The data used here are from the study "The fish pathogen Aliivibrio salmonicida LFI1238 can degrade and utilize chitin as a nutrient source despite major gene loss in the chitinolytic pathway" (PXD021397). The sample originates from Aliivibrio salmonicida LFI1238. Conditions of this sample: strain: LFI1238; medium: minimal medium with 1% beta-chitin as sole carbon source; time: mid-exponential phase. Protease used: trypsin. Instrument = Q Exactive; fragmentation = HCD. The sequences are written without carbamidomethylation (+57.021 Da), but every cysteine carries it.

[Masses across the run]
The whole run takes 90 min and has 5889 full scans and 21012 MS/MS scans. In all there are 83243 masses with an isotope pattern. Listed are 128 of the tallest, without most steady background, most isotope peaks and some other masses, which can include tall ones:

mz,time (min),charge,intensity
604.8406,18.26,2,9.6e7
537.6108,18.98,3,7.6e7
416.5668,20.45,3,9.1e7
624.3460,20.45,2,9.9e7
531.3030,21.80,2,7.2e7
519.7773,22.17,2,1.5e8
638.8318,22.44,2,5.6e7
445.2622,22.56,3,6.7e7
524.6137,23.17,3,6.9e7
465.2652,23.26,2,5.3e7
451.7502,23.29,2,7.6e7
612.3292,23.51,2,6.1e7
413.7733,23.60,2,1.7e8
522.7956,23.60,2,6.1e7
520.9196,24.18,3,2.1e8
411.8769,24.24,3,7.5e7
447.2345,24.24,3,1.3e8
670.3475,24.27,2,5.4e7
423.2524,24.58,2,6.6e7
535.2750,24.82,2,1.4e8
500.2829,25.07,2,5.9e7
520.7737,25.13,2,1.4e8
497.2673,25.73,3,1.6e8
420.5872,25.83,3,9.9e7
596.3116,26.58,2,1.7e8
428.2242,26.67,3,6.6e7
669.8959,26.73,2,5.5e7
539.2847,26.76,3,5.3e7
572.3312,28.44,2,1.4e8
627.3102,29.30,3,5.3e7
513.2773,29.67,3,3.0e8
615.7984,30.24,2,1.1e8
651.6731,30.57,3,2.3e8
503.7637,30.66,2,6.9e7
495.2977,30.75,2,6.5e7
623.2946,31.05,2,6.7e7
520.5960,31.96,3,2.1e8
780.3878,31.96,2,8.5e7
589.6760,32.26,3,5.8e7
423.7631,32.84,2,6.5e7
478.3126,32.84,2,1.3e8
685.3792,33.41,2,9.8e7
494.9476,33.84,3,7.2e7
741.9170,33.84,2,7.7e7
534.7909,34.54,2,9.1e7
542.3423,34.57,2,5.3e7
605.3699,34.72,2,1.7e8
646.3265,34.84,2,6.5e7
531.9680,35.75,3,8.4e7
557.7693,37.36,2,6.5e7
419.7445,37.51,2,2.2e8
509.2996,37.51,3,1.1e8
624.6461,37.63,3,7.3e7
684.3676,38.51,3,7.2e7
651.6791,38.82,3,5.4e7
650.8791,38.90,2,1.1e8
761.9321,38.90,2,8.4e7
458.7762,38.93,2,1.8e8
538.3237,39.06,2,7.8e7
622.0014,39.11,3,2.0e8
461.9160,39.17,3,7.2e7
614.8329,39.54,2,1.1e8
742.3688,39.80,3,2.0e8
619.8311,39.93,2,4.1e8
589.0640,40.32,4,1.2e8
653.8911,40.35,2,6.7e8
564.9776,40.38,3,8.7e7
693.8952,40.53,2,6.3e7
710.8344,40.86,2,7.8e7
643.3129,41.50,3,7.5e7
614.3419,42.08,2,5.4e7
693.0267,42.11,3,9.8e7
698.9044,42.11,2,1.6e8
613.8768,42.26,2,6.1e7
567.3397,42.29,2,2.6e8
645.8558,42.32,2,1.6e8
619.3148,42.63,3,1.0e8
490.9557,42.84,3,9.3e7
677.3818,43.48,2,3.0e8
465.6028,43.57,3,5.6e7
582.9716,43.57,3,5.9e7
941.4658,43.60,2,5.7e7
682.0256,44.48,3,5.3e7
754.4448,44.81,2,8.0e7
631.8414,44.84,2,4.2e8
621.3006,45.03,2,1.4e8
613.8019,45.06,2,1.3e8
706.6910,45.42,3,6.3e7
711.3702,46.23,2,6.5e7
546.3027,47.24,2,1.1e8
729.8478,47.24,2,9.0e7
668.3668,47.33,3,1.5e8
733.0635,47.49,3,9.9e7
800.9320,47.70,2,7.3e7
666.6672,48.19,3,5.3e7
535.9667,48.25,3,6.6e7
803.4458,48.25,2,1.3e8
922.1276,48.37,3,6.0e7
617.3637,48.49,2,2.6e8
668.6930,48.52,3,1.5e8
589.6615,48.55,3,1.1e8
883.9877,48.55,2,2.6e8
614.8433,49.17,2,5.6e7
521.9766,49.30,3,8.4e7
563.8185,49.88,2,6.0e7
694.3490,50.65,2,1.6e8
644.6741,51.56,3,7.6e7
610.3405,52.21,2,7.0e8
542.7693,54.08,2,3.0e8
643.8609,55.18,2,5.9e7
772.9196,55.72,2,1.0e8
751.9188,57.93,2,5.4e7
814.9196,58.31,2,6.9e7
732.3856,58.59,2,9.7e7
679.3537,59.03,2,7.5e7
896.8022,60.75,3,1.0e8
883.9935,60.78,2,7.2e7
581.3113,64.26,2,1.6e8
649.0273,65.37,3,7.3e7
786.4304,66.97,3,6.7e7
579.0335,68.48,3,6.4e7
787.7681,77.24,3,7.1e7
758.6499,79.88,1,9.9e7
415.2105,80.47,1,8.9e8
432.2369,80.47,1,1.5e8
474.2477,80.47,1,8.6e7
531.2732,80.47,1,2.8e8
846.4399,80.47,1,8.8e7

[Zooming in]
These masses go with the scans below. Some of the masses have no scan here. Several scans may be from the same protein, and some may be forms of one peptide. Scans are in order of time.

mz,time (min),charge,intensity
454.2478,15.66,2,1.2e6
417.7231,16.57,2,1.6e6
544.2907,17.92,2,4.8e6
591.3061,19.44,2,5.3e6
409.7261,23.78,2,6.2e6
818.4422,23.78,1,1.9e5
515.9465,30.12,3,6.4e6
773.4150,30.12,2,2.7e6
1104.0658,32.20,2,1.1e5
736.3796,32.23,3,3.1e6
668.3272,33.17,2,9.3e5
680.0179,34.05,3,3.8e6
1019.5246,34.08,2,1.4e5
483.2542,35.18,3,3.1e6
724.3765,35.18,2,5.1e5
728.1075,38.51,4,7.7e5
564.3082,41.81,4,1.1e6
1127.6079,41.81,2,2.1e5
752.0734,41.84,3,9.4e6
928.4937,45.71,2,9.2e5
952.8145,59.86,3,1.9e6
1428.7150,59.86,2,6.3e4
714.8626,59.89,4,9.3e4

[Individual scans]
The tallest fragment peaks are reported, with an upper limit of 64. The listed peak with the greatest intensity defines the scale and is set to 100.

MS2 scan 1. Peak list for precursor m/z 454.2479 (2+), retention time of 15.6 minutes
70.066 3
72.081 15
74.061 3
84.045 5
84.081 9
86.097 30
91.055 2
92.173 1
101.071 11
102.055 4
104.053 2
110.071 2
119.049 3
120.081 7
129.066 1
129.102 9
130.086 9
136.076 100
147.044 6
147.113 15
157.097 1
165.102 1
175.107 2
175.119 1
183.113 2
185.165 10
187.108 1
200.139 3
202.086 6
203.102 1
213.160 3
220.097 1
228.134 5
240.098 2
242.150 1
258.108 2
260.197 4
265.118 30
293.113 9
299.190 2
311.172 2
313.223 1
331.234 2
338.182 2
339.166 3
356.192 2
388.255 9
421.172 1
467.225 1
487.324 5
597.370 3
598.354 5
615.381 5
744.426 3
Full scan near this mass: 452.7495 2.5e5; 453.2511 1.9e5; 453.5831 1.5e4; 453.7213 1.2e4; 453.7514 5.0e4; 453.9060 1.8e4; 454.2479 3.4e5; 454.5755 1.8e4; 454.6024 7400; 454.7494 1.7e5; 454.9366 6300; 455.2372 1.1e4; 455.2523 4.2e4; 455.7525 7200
Top candidate: YEQVGAIK [99%]
Source protein: Polyribonucleotide nucleotidyltransferase (pnp, B6ENE6)
Peaks accounted for: y1 147.113, y2 260.197, y3 331.234, y4 388.255, y5 487.324, y6 615.381, y7 744.426, b2 293.113, b3 421.172, y1-H2O 129.102, y1-NH3 130.086, y3-H2O 313.223, y6-NH3 598.354, a2 265.118, GA internal 129.066, VG internal 157.097, QV-CO internal 200.139, QV internal 228.134, EQ-H2O internal 240.098, GAI internal 242.150, EQ internal 258.108, QVGA internal 356.192, immonium V 72.081, immonium E-H2O 84.045, immonium K-NH3 84.081, immonium L/I 86.097, immonium Q 101.071, immonium E 102.055, immonium Y 136.076

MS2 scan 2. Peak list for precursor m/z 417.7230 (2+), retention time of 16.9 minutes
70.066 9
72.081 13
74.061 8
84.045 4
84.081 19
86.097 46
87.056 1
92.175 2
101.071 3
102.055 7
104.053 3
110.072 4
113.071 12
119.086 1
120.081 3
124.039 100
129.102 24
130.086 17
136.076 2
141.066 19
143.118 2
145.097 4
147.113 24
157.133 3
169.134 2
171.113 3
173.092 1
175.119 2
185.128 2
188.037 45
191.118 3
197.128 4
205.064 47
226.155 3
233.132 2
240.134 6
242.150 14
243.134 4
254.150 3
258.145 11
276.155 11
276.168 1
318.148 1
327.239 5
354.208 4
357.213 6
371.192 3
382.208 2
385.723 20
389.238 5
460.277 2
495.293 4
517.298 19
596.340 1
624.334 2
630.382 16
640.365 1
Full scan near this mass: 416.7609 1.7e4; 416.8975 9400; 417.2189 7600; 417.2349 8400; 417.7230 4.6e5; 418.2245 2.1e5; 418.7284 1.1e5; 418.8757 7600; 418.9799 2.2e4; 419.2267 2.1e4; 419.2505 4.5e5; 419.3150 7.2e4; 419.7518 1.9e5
Top candidate: GM[+15.9949]LGALEK [99%]
Source protein: Polyribonucleotide nucleotidyltransferase (pnp, B6ENE6)
Peaks accounted for: y1 147.113, y2 276.155, y3 389.238, y4 460.277, y5 517.298, y6 630.382, b2 205.064, b3 318.148, y1-H2O 129.102, y1-NH3 130.086, y2-H2O 258.145, b2-CH4SO 141.066, b3-CH4SO 254.150, b5-CH4SO 382.208, b6-CH4SO 495.293, b7-CH4SO 624.334, precursor-CH4SO 2+ 385.723, LGA internal 242.150, GALE internal 371.192, immonium E-H2O 84.045, immonium K-NH3 84.081, immonium L/I 86.097, immonium E 102.055, immonium M 104.053

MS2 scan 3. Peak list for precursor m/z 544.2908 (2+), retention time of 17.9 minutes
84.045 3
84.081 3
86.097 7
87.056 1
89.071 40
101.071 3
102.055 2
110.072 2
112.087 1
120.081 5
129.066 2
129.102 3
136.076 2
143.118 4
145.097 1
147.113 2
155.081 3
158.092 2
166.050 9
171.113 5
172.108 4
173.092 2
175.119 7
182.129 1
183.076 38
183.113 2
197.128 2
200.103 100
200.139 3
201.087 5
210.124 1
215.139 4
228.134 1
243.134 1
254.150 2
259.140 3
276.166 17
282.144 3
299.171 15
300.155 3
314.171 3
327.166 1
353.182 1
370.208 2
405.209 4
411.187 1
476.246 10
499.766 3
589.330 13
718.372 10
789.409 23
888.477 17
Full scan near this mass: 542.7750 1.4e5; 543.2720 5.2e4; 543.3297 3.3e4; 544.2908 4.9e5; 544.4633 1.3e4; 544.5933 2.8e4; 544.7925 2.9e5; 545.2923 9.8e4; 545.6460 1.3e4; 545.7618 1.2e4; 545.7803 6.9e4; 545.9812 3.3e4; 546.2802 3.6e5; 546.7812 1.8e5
Top candidate: AQVAELAETR [99%]
Source protein: Polyribonucleotide nucleotidyltransferase (pnp, B6ENE6)
Peaks accounted for: y1 175.119, y2 276.166, y3 405.209, y4 476.246, y5 589.330, y6 718.372, y7 789.409, y8 888.477, b2 200.103, b3 299.171, b4 370.208, y1-NH3 158.092, y2-NH3 259.140, y9-H2O 2+ 499.766, b2-NH3 183.076, b3-NH3 282.144, b4-NH3 353.182, a2 172.108, VA-CO internal 143.118, VA internal 171.113, AE-CO internal 173.092, QV-CO internal 200.139, AE internal 201.087, EL-CO internal 215.139, QV internal 228.134, EL internal 243.134, VAE internal 300.155, AEL internal 314.171, immonium E-H2O 84.045, immonium L/I 86.097, immonium Q 101.071, immonium E 102.055, immonium R-NH3 112.087

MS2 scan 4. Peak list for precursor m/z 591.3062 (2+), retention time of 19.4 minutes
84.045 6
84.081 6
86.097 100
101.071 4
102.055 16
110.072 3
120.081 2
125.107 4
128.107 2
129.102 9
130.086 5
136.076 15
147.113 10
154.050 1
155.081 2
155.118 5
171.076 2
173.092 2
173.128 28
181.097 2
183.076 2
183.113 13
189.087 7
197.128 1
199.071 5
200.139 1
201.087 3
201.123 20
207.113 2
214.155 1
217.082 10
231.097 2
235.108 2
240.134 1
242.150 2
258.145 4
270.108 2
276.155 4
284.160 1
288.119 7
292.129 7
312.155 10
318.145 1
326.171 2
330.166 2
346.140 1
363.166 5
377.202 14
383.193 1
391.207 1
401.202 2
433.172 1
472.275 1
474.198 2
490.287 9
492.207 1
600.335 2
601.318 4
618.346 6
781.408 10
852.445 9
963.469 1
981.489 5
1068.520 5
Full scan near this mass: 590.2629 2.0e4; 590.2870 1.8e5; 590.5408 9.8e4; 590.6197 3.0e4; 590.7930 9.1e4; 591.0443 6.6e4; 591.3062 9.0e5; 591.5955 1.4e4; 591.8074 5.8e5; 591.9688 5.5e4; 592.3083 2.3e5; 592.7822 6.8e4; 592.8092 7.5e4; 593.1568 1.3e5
Top candidate: LSEAYQITEK [99%]
Source protein: Polyribonucleotide nucleotidyltransferase (pnp, B6ENE6)
Peaks accounted for: y1 147.113, y2 276.155, y3 377.202, y4 490.287, y5 618.346, y6 781.408, y6 2+ 391.207, y7 852.445, y8 981.489, y9 1068.520, b2 201.123, b3 330.166, b4 401.202, y1-H2O 129.102, y1-NH3 130.086, y2-H2O 258.145, y4-H2O 472.275, y5-H2O 600.335, y5-NH3 601.318, y8-H2O 963.469, b2-H2O 183.113, b3-H2O 312.155, b4-H2O 383.193, a2 173.128, EA-CO internal 173.092, EA-H2O internal 183.076, SE-CO internal 189.087, SE-H2O internal 199.071, EA internal 201.087, AY-CO internal 207.113, QI-CO internal 214.155, SE internal 217.082, TE internal 231.097, AY internal 235.108, QI internal 242.150, SEA-H2O internal 270.108, SEA internal 288.119, YQ internal 292.129, AYQ internal 363.166, EAYQ internal 492.207, immonium E-H2O 84.045, immonium K-NH3 84.081, immonium L/I 86.097, immonium Q 101.071, immonium E 102.055, immonium Y 136.076

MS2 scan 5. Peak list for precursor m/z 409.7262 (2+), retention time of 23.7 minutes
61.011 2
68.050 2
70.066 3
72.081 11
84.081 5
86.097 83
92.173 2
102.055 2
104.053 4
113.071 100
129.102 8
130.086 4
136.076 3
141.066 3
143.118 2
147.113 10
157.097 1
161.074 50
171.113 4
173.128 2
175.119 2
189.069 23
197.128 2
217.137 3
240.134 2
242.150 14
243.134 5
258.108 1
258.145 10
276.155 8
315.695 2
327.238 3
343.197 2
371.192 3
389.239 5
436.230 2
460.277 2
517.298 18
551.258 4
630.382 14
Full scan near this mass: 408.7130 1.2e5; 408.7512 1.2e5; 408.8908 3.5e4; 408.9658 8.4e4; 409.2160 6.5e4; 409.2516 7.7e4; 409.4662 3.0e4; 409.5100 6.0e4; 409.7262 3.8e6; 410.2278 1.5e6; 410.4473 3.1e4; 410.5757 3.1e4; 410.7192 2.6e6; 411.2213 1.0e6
Relative to scan 2, the neutral mass is about 15.99 Da lighter. Shared peaks include scan 2's y1, y2, y3, y4, y5 and y6. Shifted by that mass: that scan's b2 to 189.069.
Top candidate: GMLGALEK [99%]
Source protein: Polyribonucleotide nucleotidyltransferase (pnp, B6ENE6)
Peaks accounted for: y1 147.113, y2 276.155, y3 389.239, y4 460.277, y5 517.298, y6 630.382, y6 2+ 315.695, b2 189.069, y1-H2O 129.102, y1-NH3 130.086, y2-H2O 258.145, a2 161.074, LG-CO internal 143.118, LG internal 171.113, LGA internal 242.150, LE internal 243.134, GALE internal 371.192, immonium K-NH3 84.081, immonium L/I 86.097, immonium E 102.055, immonium M 104.053

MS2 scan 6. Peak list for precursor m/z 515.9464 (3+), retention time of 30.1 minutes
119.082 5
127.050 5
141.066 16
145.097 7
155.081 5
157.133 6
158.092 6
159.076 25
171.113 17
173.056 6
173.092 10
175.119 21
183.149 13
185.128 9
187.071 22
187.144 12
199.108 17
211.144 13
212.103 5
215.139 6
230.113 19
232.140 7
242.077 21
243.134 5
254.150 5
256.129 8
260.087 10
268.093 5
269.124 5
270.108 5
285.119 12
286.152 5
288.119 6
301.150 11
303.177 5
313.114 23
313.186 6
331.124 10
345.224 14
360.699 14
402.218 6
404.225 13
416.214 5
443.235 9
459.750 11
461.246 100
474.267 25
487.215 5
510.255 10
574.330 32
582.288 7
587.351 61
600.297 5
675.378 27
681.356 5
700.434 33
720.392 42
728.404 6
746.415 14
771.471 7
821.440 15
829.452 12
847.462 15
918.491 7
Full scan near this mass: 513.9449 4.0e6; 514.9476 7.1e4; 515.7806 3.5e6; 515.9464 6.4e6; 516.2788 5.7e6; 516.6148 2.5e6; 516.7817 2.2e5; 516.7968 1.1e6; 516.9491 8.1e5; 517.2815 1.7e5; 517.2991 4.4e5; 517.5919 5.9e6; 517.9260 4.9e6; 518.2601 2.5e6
Top candidate: GETQALVTATLGTQR [99%]
Source protein: Polyribonucleotide nucleotidyltransferase (pnp, B6ENE6)
Peaks accounted for: y1 175.119, y2 303.177, y3 404.225, y4 461.246, y5 574.330, y6 675.378, y7 746.415, y8 847.462, b2 187.071, b3 288.119, b5 487.215, b6 600.297, y1-NH3 158.092, y2-NH3 286.152, y4-H2O 443.235, y7-H2O 728.404, y8-H2O 829.452, b3-H2O 270.108, b6-H2O 582.288, b7-H2O 681.356, a2 159.076, TQA internal 301.150, QAL internal 313.186

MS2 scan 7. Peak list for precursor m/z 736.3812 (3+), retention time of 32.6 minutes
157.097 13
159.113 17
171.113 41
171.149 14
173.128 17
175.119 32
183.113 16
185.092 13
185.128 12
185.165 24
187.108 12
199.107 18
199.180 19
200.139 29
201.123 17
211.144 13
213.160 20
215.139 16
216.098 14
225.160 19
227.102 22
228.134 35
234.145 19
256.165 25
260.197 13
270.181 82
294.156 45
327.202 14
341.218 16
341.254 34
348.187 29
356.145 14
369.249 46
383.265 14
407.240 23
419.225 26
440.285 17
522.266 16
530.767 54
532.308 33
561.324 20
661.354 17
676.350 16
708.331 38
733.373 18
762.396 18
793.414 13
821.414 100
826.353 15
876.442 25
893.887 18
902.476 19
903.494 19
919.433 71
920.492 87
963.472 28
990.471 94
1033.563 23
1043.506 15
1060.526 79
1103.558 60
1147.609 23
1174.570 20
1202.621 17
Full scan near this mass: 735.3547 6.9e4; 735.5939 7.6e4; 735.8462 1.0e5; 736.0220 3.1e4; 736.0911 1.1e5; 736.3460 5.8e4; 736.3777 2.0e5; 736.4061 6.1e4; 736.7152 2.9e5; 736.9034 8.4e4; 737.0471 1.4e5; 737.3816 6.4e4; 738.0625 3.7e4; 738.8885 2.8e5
Top candidate: VGHIN[+0.9840]GELVLNPSNTELANSK [98%]
Source protein: Polyribonucleotide nucleotidyltransferase (pnp, B6ENE6)
Peaks accounted for: y2 234.145, y3 348.187, y4 419.225, y5 532.308, y6 661.354, y7 762.396, y8 876.442, y9 963.472, y10 1060.526, y10 2+ 530.767, y11 1174.570, b2 157.097, b3 294.156, b4 407.240, b5 522.266, b7 708.331, b8 821.414, b9 920.492, b10 1033.563, b11 1147.609, y10-NH3 1043.506, b9-H2O 902.476, a8 793.414, PS internal 185.092, LA internal 185.128, LV-CO internal 185.165, LN-CO internal 200.139, LV internal 213.160, NT internal 216.098, LN internal 228.134, VLN internal 327.202, LVLN internal 440.285

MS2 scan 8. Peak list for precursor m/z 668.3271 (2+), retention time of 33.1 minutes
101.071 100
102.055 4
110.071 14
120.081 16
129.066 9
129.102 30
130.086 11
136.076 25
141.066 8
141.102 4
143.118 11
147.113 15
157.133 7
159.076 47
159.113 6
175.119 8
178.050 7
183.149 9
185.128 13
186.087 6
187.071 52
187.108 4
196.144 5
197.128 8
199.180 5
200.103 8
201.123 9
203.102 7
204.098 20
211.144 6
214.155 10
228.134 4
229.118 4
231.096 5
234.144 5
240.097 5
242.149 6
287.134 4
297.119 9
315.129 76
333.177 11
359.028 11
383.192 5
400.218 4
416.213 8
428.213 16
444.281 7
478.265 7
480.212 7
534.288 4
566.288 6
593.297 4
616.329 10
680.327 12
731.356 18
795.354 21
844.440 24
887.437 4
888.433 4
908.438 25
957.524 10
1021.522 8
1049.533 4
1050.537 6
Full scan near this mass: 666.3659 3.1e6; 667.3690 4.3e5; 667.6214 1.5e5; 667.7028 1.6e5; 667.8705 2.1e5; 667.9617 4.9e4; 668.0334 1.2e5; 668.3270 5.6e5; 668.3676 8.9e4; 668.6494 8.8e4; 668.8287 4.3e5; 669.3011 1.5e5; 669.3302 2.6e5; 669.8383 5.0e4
Top candidate: DAQIIDSLM[+15.9949]GEK [99%]
Source protein: Polyribonucleotide nucleotidyltransferase (pnp, B6ENE6)
Peaks accounted for: y1 147.113, y3 333.177, y4 480.212, y5 593.297, y6 680.327, y7 795.354, y8 908.438, y9 1021.522, b2 187.071, b3 315.129, b4 428.213, y1-H2O 129.102, y1-NH3 130.086, y4-CH4SO 416.213, y6-CH4SO 616.329, y7-CH4SO 731.356, y8-CH4SO 844.440, y9-CH4SO 957.524, y10-H2O 2+ 566.288, b3-H2O 297.119, a2 159.076, a3 287.134, a4 400.218, immonium Q 101.071, immonium E 102.055

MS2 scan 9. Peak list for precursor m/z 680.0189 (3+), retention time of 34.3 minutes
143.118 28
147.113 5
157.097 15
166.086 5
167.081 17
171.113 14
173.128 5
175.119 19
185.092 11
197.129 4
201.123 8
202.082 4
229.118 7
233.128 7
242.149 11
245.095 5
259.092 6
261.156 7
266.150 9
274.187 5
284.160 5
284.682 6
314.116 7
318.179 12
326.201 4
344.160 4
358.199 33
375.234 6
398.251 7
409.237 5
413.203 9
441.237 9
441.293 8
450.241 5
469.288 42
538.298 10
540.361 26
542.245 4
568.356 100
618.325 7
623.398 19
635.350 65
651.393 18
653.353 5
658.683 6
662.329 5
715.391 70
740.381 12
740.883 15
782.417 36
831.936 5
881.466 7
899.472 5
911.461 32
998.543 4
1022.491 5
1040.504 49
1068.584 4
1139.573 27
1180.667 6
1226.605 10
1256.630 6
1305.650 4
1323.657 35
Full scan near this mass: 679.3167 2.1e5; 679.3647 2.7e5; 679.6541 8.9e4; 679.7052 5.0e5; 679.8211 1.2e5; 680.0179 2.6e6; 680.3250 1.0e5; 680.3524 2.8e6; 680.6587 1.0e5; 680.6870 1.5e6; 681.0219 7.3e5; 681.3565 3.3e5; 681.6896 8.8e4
Top candidate: RGIAAVM[+15.9949]PSVEEFPYTVR [99%]
Source protein: Polyribonucleotide nucleotidyltransferase (pnp, B6ENE6)
Peaks accounted for: y1 175.119, y2 274.187, y3 375.234, y4 538.298, y5 635.350, y5 2+ 318.179, y6 782.417, y7 911.461, y8 1040.504, y9 1139.573, y10 1226.605, y11 1323.657, y11 2+ 662.329, b4 398.251, b5 469.288, b6 568.356, b6 2+ 284.682, b7 715.391, b7 2+ 358.199, b9 899.472, b9 2+ 450.241, b10 998.543, b12 1256.630, y5-NH3 618.325, y8-H2O 1022.491, y11-H2O 1305.650, b7-CH4SO 651.393, b9-H2O 881.466, b9-H2O 2+ 441.237, a5 441.293, a6 540.361, precursor-CH4SO 3+ 658.683, GI-CO internal 143.118, PS-CO internal 157.097, PS-H2O internal 167.081, GI internal 171.113, TV-CO internal 173.128, PS internal 185.092, TV internal 201.123, VE internal 229.118, GIA internal 242.149, M[+15.9949]P internal 245.095, EE internal 259.092, PSV-H2O internal 266.150, PSV internal 284.160, PSVE internal 413.203, PSVEE internal 542.245

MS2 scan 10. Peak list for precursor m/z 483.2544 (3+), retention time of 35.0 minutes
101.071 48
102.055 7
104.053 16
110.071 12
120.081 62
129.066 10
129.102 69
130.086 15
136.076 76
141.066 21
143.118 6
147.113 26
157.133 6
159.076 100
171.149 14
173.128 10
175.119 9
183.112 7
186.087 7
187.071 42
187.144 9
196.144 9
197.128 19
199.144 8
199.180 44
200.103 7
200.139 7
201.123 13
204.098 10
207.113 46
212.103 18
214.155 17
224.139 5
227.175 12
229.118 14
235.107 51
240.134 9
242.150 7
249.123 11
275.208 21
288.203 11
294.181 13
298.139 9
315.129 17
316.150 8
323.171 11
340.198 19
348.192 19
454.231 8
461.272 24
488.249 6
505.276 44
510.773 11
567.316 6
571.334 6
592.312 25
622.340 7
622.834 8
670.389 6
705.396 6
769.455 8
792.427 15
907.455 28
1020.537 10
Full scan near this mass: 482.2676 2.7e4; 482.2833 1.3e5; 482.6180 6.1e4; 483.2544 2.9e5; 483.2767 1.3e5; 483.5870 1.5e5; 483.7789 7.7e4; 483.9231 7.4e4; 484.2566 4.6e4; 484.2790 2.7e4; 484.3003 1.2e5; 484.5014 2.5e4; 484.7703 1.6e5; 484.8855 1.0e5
Relative to scan 8, this peptide measures about 112.10 Da heavier. The peaks in common include that scan's b2, b3 and y1. Shifted by that mass: scan 8's y4 to 592.312 (y5 here), y5 to 705.396 (y6 here), y6 to 792.427 (y7 here), y7 to 907.455 (y8 here), y8 to 1020.537 (y9 here).
Top candidate: DAQIIDSLMGEKK [99%]
Source protein: Polyribonucleotide nucleotidyltransferase (pnp, B6ENE6)
Peaks accounted for: y1 147.113, y2 275.208, y4 461.272, y5 592.312, y6 705.396, y7 792.427, y8 907.455, y8 2+ 454.231, y9 1020.537, y9 2+ 510.773, y10 2+ 567.316, b2 187.071, b3 315.129, y1-H2O 129.102, y1-NH3 130.086, y11-H2O 2+ 622.340, y11-NH3 2+ 622.834, a2 159.076, IDS-H2O internal 298.139, IDS internal 316.150, immonium Q 101.071, immonium E 102.055, immonium M 104.053

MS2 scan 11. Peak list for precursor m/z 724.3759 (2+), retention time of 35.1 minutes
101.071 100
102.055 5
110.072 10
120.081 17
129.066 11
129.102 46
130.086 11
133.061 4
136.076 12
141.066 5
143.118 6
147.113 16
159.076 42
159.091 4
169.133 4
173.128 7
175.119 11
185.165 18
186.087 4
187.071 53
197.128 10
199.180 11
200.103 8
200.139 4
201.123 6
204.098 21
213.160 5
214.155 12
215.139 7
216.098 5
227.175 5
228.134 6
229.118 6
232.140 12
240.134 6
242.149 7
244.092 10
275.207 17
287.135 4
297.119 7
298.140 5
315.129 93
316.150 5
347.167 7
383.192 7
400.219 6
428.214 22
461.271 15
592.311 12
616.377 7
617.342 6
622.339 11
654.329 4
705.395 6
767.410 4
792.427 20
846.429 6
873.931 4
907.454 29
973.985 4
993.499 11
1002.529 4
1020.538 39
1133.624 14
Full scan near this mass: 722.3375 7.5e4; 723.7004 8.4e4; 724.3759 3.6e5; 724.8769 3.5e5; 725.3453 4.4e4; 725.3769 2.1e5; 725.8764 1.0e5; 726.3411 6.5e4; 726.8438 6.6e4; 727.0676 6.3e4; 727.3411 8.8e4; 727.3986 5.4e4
Same neutral mass as scan 10, at another charge and at about the same time. Recurring here: that scan's y1, y2, y4, y5, y6, y7, y8 and y9.
Top candidate: DAQIIDSLMGEKK [99%]
Source protein: Polyribonucleotide nucleotidyltransferase (pnp, B6ENE6)
Peaks accounted for: y1 147.113, y2 275.207, y4 461.271, y5 592.311, y6 705.395, y7 792.427, y8 907.454, y9 1020.538, y10 1133.624, b2 187.071, b3 315.129, b4 428.214, y1-H2O 129.102, y1-NH3 130.086, y9-H2O 1002.529, y11-H2O 2+ 622.339, b3-H2O 297.119, a2 159.076, a3 287.135, a4 400.219, SL-CO internal 173.128, II-CO internal 199.180, AQ internal 200.103, SL internal 201.123, QI-CO internal 214.155, II internal 227.175, ID internal 229.118, QI internal 242.149, IDS-H2O internal 298.140, IDS internal 316.150, immonium Q 101.071, immonium E 102.055

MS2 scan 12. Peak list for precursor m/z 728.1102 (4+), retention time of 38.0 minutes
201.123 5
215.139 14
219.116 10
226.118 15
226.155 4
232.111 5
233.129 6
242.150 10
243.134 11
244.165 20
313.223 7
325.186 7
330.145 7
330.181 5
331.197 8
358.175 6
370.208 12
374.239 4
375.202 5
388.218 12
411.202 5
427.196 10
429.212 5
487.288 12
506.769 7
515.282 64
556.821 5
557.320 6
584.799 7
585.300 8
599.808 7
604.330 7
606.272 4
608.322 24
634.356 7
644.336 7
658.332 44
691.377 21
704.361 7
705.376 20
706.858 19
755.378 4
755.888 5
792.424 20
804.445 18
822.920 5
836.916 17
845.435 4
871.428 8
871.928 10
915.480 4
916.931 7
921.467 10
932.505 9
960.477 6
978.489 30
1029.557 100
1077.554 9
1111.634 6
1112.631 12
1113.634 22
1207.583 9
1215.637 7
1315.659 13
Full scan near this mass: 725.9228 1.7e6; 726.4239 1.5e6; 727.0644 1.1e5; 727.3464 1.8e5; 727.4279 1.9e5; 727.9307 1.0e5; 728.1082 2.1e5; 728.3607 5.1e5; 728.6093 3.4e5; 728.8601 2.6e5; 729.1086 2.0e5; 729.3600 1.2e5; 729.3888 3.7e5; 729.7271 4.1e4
Top candidate: KDHFLLHYNFPPYCVGETGFVGSPK [99%]
Source protein: Polyribonucleotide nucleotidyltransferase (pnp, B6ENE6)
Peaks accounted for: y2 244.165, y3 331.197, y4 388.218, y5 487.288, y6 634.356, y7 691.377, y8 792.424, y9 921.467, y10 978.489, y11 1077.554, b9 2+ 584.799, b10 1315.659, b10 2+ 658.332, b11 2+ 706.858, b12 2+ 755.378, b13 2+ 836.916, b14 2+ 916.931, y2-H2O 226.155, y4-H2O 370.208, y10-H2O 960.477, b2-H2O 226.118, PPY internal 358.175, b9 2+ M+1 585.300

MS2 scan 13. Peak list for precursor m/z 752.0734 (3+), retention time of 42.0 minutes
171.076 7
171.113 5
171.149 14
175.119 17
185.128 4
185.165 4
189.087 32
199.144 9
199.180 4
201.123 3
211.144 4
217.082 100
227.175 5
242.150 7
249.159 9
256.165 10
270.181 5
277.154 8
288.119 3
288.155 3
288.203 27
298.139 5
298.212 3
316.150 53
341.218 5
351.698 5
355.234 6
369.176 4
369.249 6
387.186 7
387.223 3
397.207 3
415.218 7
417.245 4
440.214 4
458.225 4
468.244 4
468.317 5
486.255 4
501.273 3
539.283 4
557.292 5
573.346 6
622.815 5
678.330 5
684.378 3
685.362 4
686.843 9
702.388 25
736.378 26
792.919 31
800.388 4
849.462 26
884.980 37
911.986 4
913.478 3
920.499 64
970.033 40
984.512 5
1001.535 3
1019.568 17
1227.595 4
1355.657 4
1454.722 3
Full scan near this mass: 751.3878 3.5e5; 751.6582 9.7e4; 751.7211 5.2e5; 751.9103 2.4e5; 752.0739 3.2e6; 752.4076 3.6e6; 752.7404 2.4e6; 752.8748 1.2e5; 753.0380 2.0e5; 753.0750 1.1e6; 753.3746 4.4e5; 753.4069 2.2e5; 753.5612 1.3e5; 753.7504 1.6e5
Top candidate: SEVVAALLVQNEALDEREIR [99%]
Source protein: Polyribonucleotide nucleotidyltransferase (pnp, B6ENE6)
Peaks accounted for: y1 175.119, y2 288.203, y3 417.245, y4 573.346, y5 702.388, y5 2+ 351.698, y8 1001.535, y8 2+ 501.273, y10 2+ 622.815, y11 2+ 686.843, y12 2+ 736.378, y13 2+ 792.919, y14 2+ 849.462, y15 2+ 884.980, y16 2+ 920.499, y17 2+ 970.033, y18 2+ 1019.568, b2 217.082, b3 316.150, b4 415.218, b5 486.255, b6 557.292, y5-H2O 684.378, y5-NH3 685.362, y6-NH3 800.388, y7-NH3 913.478, y8-NH3 984.512, y10-NH3 1227.595, y11-NH3 1355.657, y11-NH3 2+ 678.330, y12-NH3 1454.722, y16-NH3 2+ 911.986, b3-H2O 298.139, b4-H2O 397.207, b5-H2O 468.244, b6-H2O 539.283, a2 189.087, a3 288.155, a4 387.223, VA internal 171.113, VV-CO internal 171.149, AL internal 185.128, VV internal 199.144, LL-CO internal 199.180, LL internal 227.175, VAA internal 242.150, AAL internal 256.165, VVA internal 270.181, ALL internal 298.212, LVQ internal 341.218, VAAL internal 355.234, AALL internal 369.249

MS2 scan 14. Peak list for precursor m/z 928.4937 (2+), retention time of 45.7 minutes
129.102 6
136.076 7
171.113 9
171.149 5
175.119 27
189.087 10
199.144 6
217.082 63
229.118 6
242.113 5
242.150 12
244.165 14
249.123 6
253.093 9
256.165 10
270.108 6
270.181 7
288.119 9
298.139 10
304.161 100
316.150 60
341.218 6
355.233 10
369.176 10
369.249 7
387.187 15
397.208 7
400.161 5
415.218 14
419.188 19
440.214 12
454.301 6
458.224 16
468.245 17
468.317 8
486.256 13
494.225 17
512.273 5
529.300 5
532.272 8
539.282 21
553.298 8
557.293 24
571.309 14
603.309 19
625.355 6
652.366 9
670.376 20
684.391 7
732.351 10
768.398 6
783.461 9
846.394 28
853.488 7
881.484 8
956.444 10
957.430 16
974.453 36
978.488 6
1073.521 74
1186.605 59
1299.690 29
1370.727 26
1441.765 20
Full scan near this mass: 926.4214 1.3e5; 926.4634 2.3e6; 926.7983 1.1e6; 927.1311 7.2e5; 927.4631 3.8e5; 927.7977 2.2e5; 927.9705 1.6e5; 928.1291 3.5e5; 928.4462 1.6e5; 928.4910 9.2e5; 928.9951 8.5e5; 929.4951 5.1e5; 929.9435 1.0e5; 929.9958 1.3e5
Compared with scan 13, this peptide measures about 398.23 Da lighter. The peaks in common include scan 13's b2, b3, b4, b5, b6 and y1. Shifted by that mass: scan 13's y5 to 304.161 (y2 here), y8 to 603.309 (y5 here).
Top candidate: SEVVAALLVQNEALDER [99%]
Source protein: Polyribonucleotide nucleotidyltransferase (pnp, B6ENE6)
Peaks accounted for: y1 175.119, y2 304.161, y3 419.188, y4 532.272, y5 603.309, y6 732.351, y7 846.394, y8 974.453, y9 1073.521, y10 1186.605, y11 1299.690, y12 1370.727, y13 1441.765, b2 217.082, b3 316.150, b4 415.218, b5 486.256, b6 557.293, b7 670.376, b8 783.461, y8-H2O 956.444, y8-NH3 957.430, b3-H2O 298.139, b4-H2O 397.208, b5-H2O 468.245, b6-H2O 539.282, b7-H2O 652.366, a2 189.087, a6 529.300, VA internal 171.113, VV-CO internal 171.149, VV internal 199.144, EV internal 229.118, VAA internal 242.150, AAL internal 256.165, VVA internal 270.181, LVQ internal 341.218, VAAL internal 355.233, AALL internal 369.249, LLVQ internal 454.301

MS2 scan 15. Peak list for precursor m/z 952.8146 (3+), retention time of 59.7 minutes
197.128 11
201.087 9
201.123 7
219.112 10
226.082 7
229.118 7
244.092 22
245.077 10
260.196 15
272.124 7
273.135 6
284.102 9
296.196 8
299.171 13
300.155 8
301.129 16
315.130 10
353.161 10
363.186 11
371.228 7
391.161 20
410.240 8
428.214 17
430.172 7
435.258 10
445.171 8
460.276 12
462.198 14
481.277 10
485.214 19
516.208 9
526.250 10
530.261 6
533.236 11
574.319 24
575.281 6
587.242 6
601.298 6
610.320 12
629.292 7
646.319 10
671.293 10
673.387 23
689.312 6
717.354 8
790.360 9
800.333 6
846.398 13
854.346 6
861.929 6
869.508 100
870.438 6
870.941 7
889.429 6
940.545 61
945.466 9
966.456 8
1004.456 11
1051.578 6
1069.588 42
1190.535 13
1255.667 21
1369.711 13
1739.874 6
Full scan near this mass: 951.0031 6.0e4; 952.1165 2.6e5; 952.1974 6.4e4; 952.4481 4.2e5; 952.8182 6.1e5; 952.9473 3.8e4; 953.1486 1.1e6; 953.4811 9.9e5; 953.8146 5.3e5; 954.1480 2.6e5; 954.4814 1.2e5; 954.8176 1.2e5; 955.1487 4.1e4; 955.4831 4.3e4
Top candidate: AINEFAAEVATPSWNWEAPVVNAELK [99%]
Source protein: Polyribonucleotide nucleotidyltransferase (pnp, B6ENE6)
Peaks accounted for: y2 260.196, y4 460.276, y5 574.319, y6 673.387, y8 869.508, y8 2+ 435.258, y9 940.545, y10 1069.588, y11 1255.667, y12 1369.711, y15 1739.874, y15 2+ 870.438, b3 299.171, b4 428.214, b5 575.281, b6 646.319, b7 717.354, b8 846.398, b9 945.466, y3-H2O 371.228, y10-H2O 1051.578, y15-NH3 2+ 861.929, b6-NH3 629.292, PV internal 197.128, AE internal 201.087, EV-CO internal 201.123, FA internal 219.112, NE-H2O internal 226.082, EV internal 229.118, NE internal 244.092, AAE internal 272.124, WN-CO internal 273.135, PVV internal 296.196, AEV internal 300.155, WN internal 301.129, NAE internal 315.130, NEF internal 391.161, PVVN internal 410.240, NWE internal 430.172, NEFA internal 462.198, PVVNA internal 481.277, PSWN internal 485.214, PVVNAE internal 610.320, PSWNW internal 671.293, PSWNWE internal 800.333, y15 2+ M+1 870.941

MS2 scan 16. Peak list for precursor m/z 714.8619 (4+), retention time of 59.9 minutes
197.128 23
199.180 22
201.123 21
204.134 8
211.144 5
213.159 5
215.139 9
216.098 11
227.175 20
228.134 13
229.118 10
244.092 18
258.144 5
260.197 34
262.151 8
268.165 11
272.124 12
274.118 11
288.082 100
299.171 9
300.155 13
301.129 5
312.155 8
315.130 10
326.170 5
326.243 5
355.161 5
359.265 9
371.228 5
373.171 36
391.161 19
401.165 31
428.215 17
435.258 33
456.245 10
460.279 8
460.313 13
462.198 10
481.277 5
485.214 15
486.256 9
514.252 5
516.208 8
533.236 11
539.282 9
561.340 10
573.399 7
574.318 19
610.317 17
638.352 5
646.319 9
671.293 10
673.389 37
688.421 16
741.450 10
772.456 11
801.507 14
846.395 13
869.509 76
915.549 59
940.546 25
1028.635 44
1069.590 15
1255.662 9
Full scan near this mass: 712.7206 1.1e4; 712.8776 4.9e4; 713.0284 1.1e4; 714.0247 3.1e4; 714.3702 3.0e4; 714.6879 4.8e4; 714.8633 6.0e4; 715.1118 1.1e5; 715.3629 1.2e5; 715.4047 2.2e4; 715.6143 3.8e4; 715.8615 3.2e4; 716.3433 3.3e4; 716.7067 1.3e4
The same neutral mass as scan 15, in a different charge state and at about the same time. Shared peaks include that scan's y4, y5, y6, y8, y8 2+, y9, y10 and y11.
Top candidate: AINEFAAEVATPSWNWEAPVVNAELK [99%]
Source protein: Polyribonucleotide nucleotidyltransferase (pnp, B6ENE6)
Peaks accounted for: y2 260.197, y4 460.279, y5 574.318, y6 673.389, y7 772.456, y8 869.509, y8 2+ 435.258, y9 940.546, y10 1069.590, y11 1255.662, b3 299.171, b4 428.215, b6 646.319, b8 846.395, y3-H2O 371.228, APV internal 268.165, AAE internal 272.124, AEV internal 300.155, NAE internal 315.130, NEF internal 391.161, NEFA internal 462.198, PVVNA internal 481.277, PSWN internal 485.214, PVVNAE internal 610.317, PSWNW internal 671.293

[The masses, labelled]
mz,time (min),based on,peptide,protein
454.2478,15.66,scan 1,YEQVGAIK,pnp
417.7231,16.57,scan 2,GM[+15.9949]LGALEK,pnp
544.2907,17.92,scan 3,AQVAELAETR,pnp
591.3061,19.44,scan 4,LSEAYQITEK,pnp
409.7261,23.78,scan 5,GMLGALEK,pnp
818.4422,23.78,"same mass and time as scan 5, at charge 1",GMLGALEK,pnp
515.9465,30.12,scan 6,GETQALVTATLGTQR,pnp
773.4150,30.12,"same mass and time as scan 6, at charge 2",GETQALVTATLGTQR,pnp
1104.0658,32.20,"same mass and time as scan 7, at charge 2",VGHIN[+0.9840]GELVLNPSNTELANSK,pnp
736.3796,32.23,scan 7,VGHIN[+0.9840]GELVLNPSNTELANSK,pnp
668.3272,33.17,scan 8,DAQIIDSLM[+15.9949]GEK,pnp
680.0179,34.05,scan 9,RGIAAVM[+15.9949]PSVEEFPYTVR,pnp
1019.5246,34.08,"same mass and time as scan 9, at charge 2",RGIAAVM[+15.9949]PSVEEFPYTVR,pnp
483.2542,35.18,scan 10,DAQIIDSLMGEKK,pnp
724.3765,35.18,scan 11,DAQIIDSLMGEKK,pnp
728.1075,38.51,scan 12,KDHFLLHYNFPPYCVGETGFVGSPK,pnp
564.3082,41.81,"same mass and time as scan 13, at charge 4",SEVVAALLVQNEALDEREIR,pnp
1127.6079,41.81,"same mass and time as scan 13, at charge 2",SEVVAALLVQNEALDEREIR,pnp
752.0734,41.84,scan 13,SEVVAALLVQNEALDEREIR,pnp
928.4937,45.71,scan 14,SEVVAALLVQNEALDER,pnp
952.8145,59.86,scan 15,AINEFAAEVATPSWNWEAPVVNAELK,pnp
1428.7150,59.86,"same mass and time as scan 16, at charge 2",AINEFAAEVATPSWNWEAPVVNAELK,pnp
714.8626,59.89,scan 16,AINEFAAEVATPSWNWEAPVVNAELK,pnp

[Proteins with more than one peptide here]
- Scans 1, 2, 3, 4, 5, 6, 7, 8, 9, 10, 11, 12, 13, 14, 15 and 16: 13 peptides of Polyribonucleotide nucleotidyltransferase (pnp, B6ENE6). These scans cover residues 155-175, 219-264, 268-303, 347-398 and 410-427 of its 709 residues.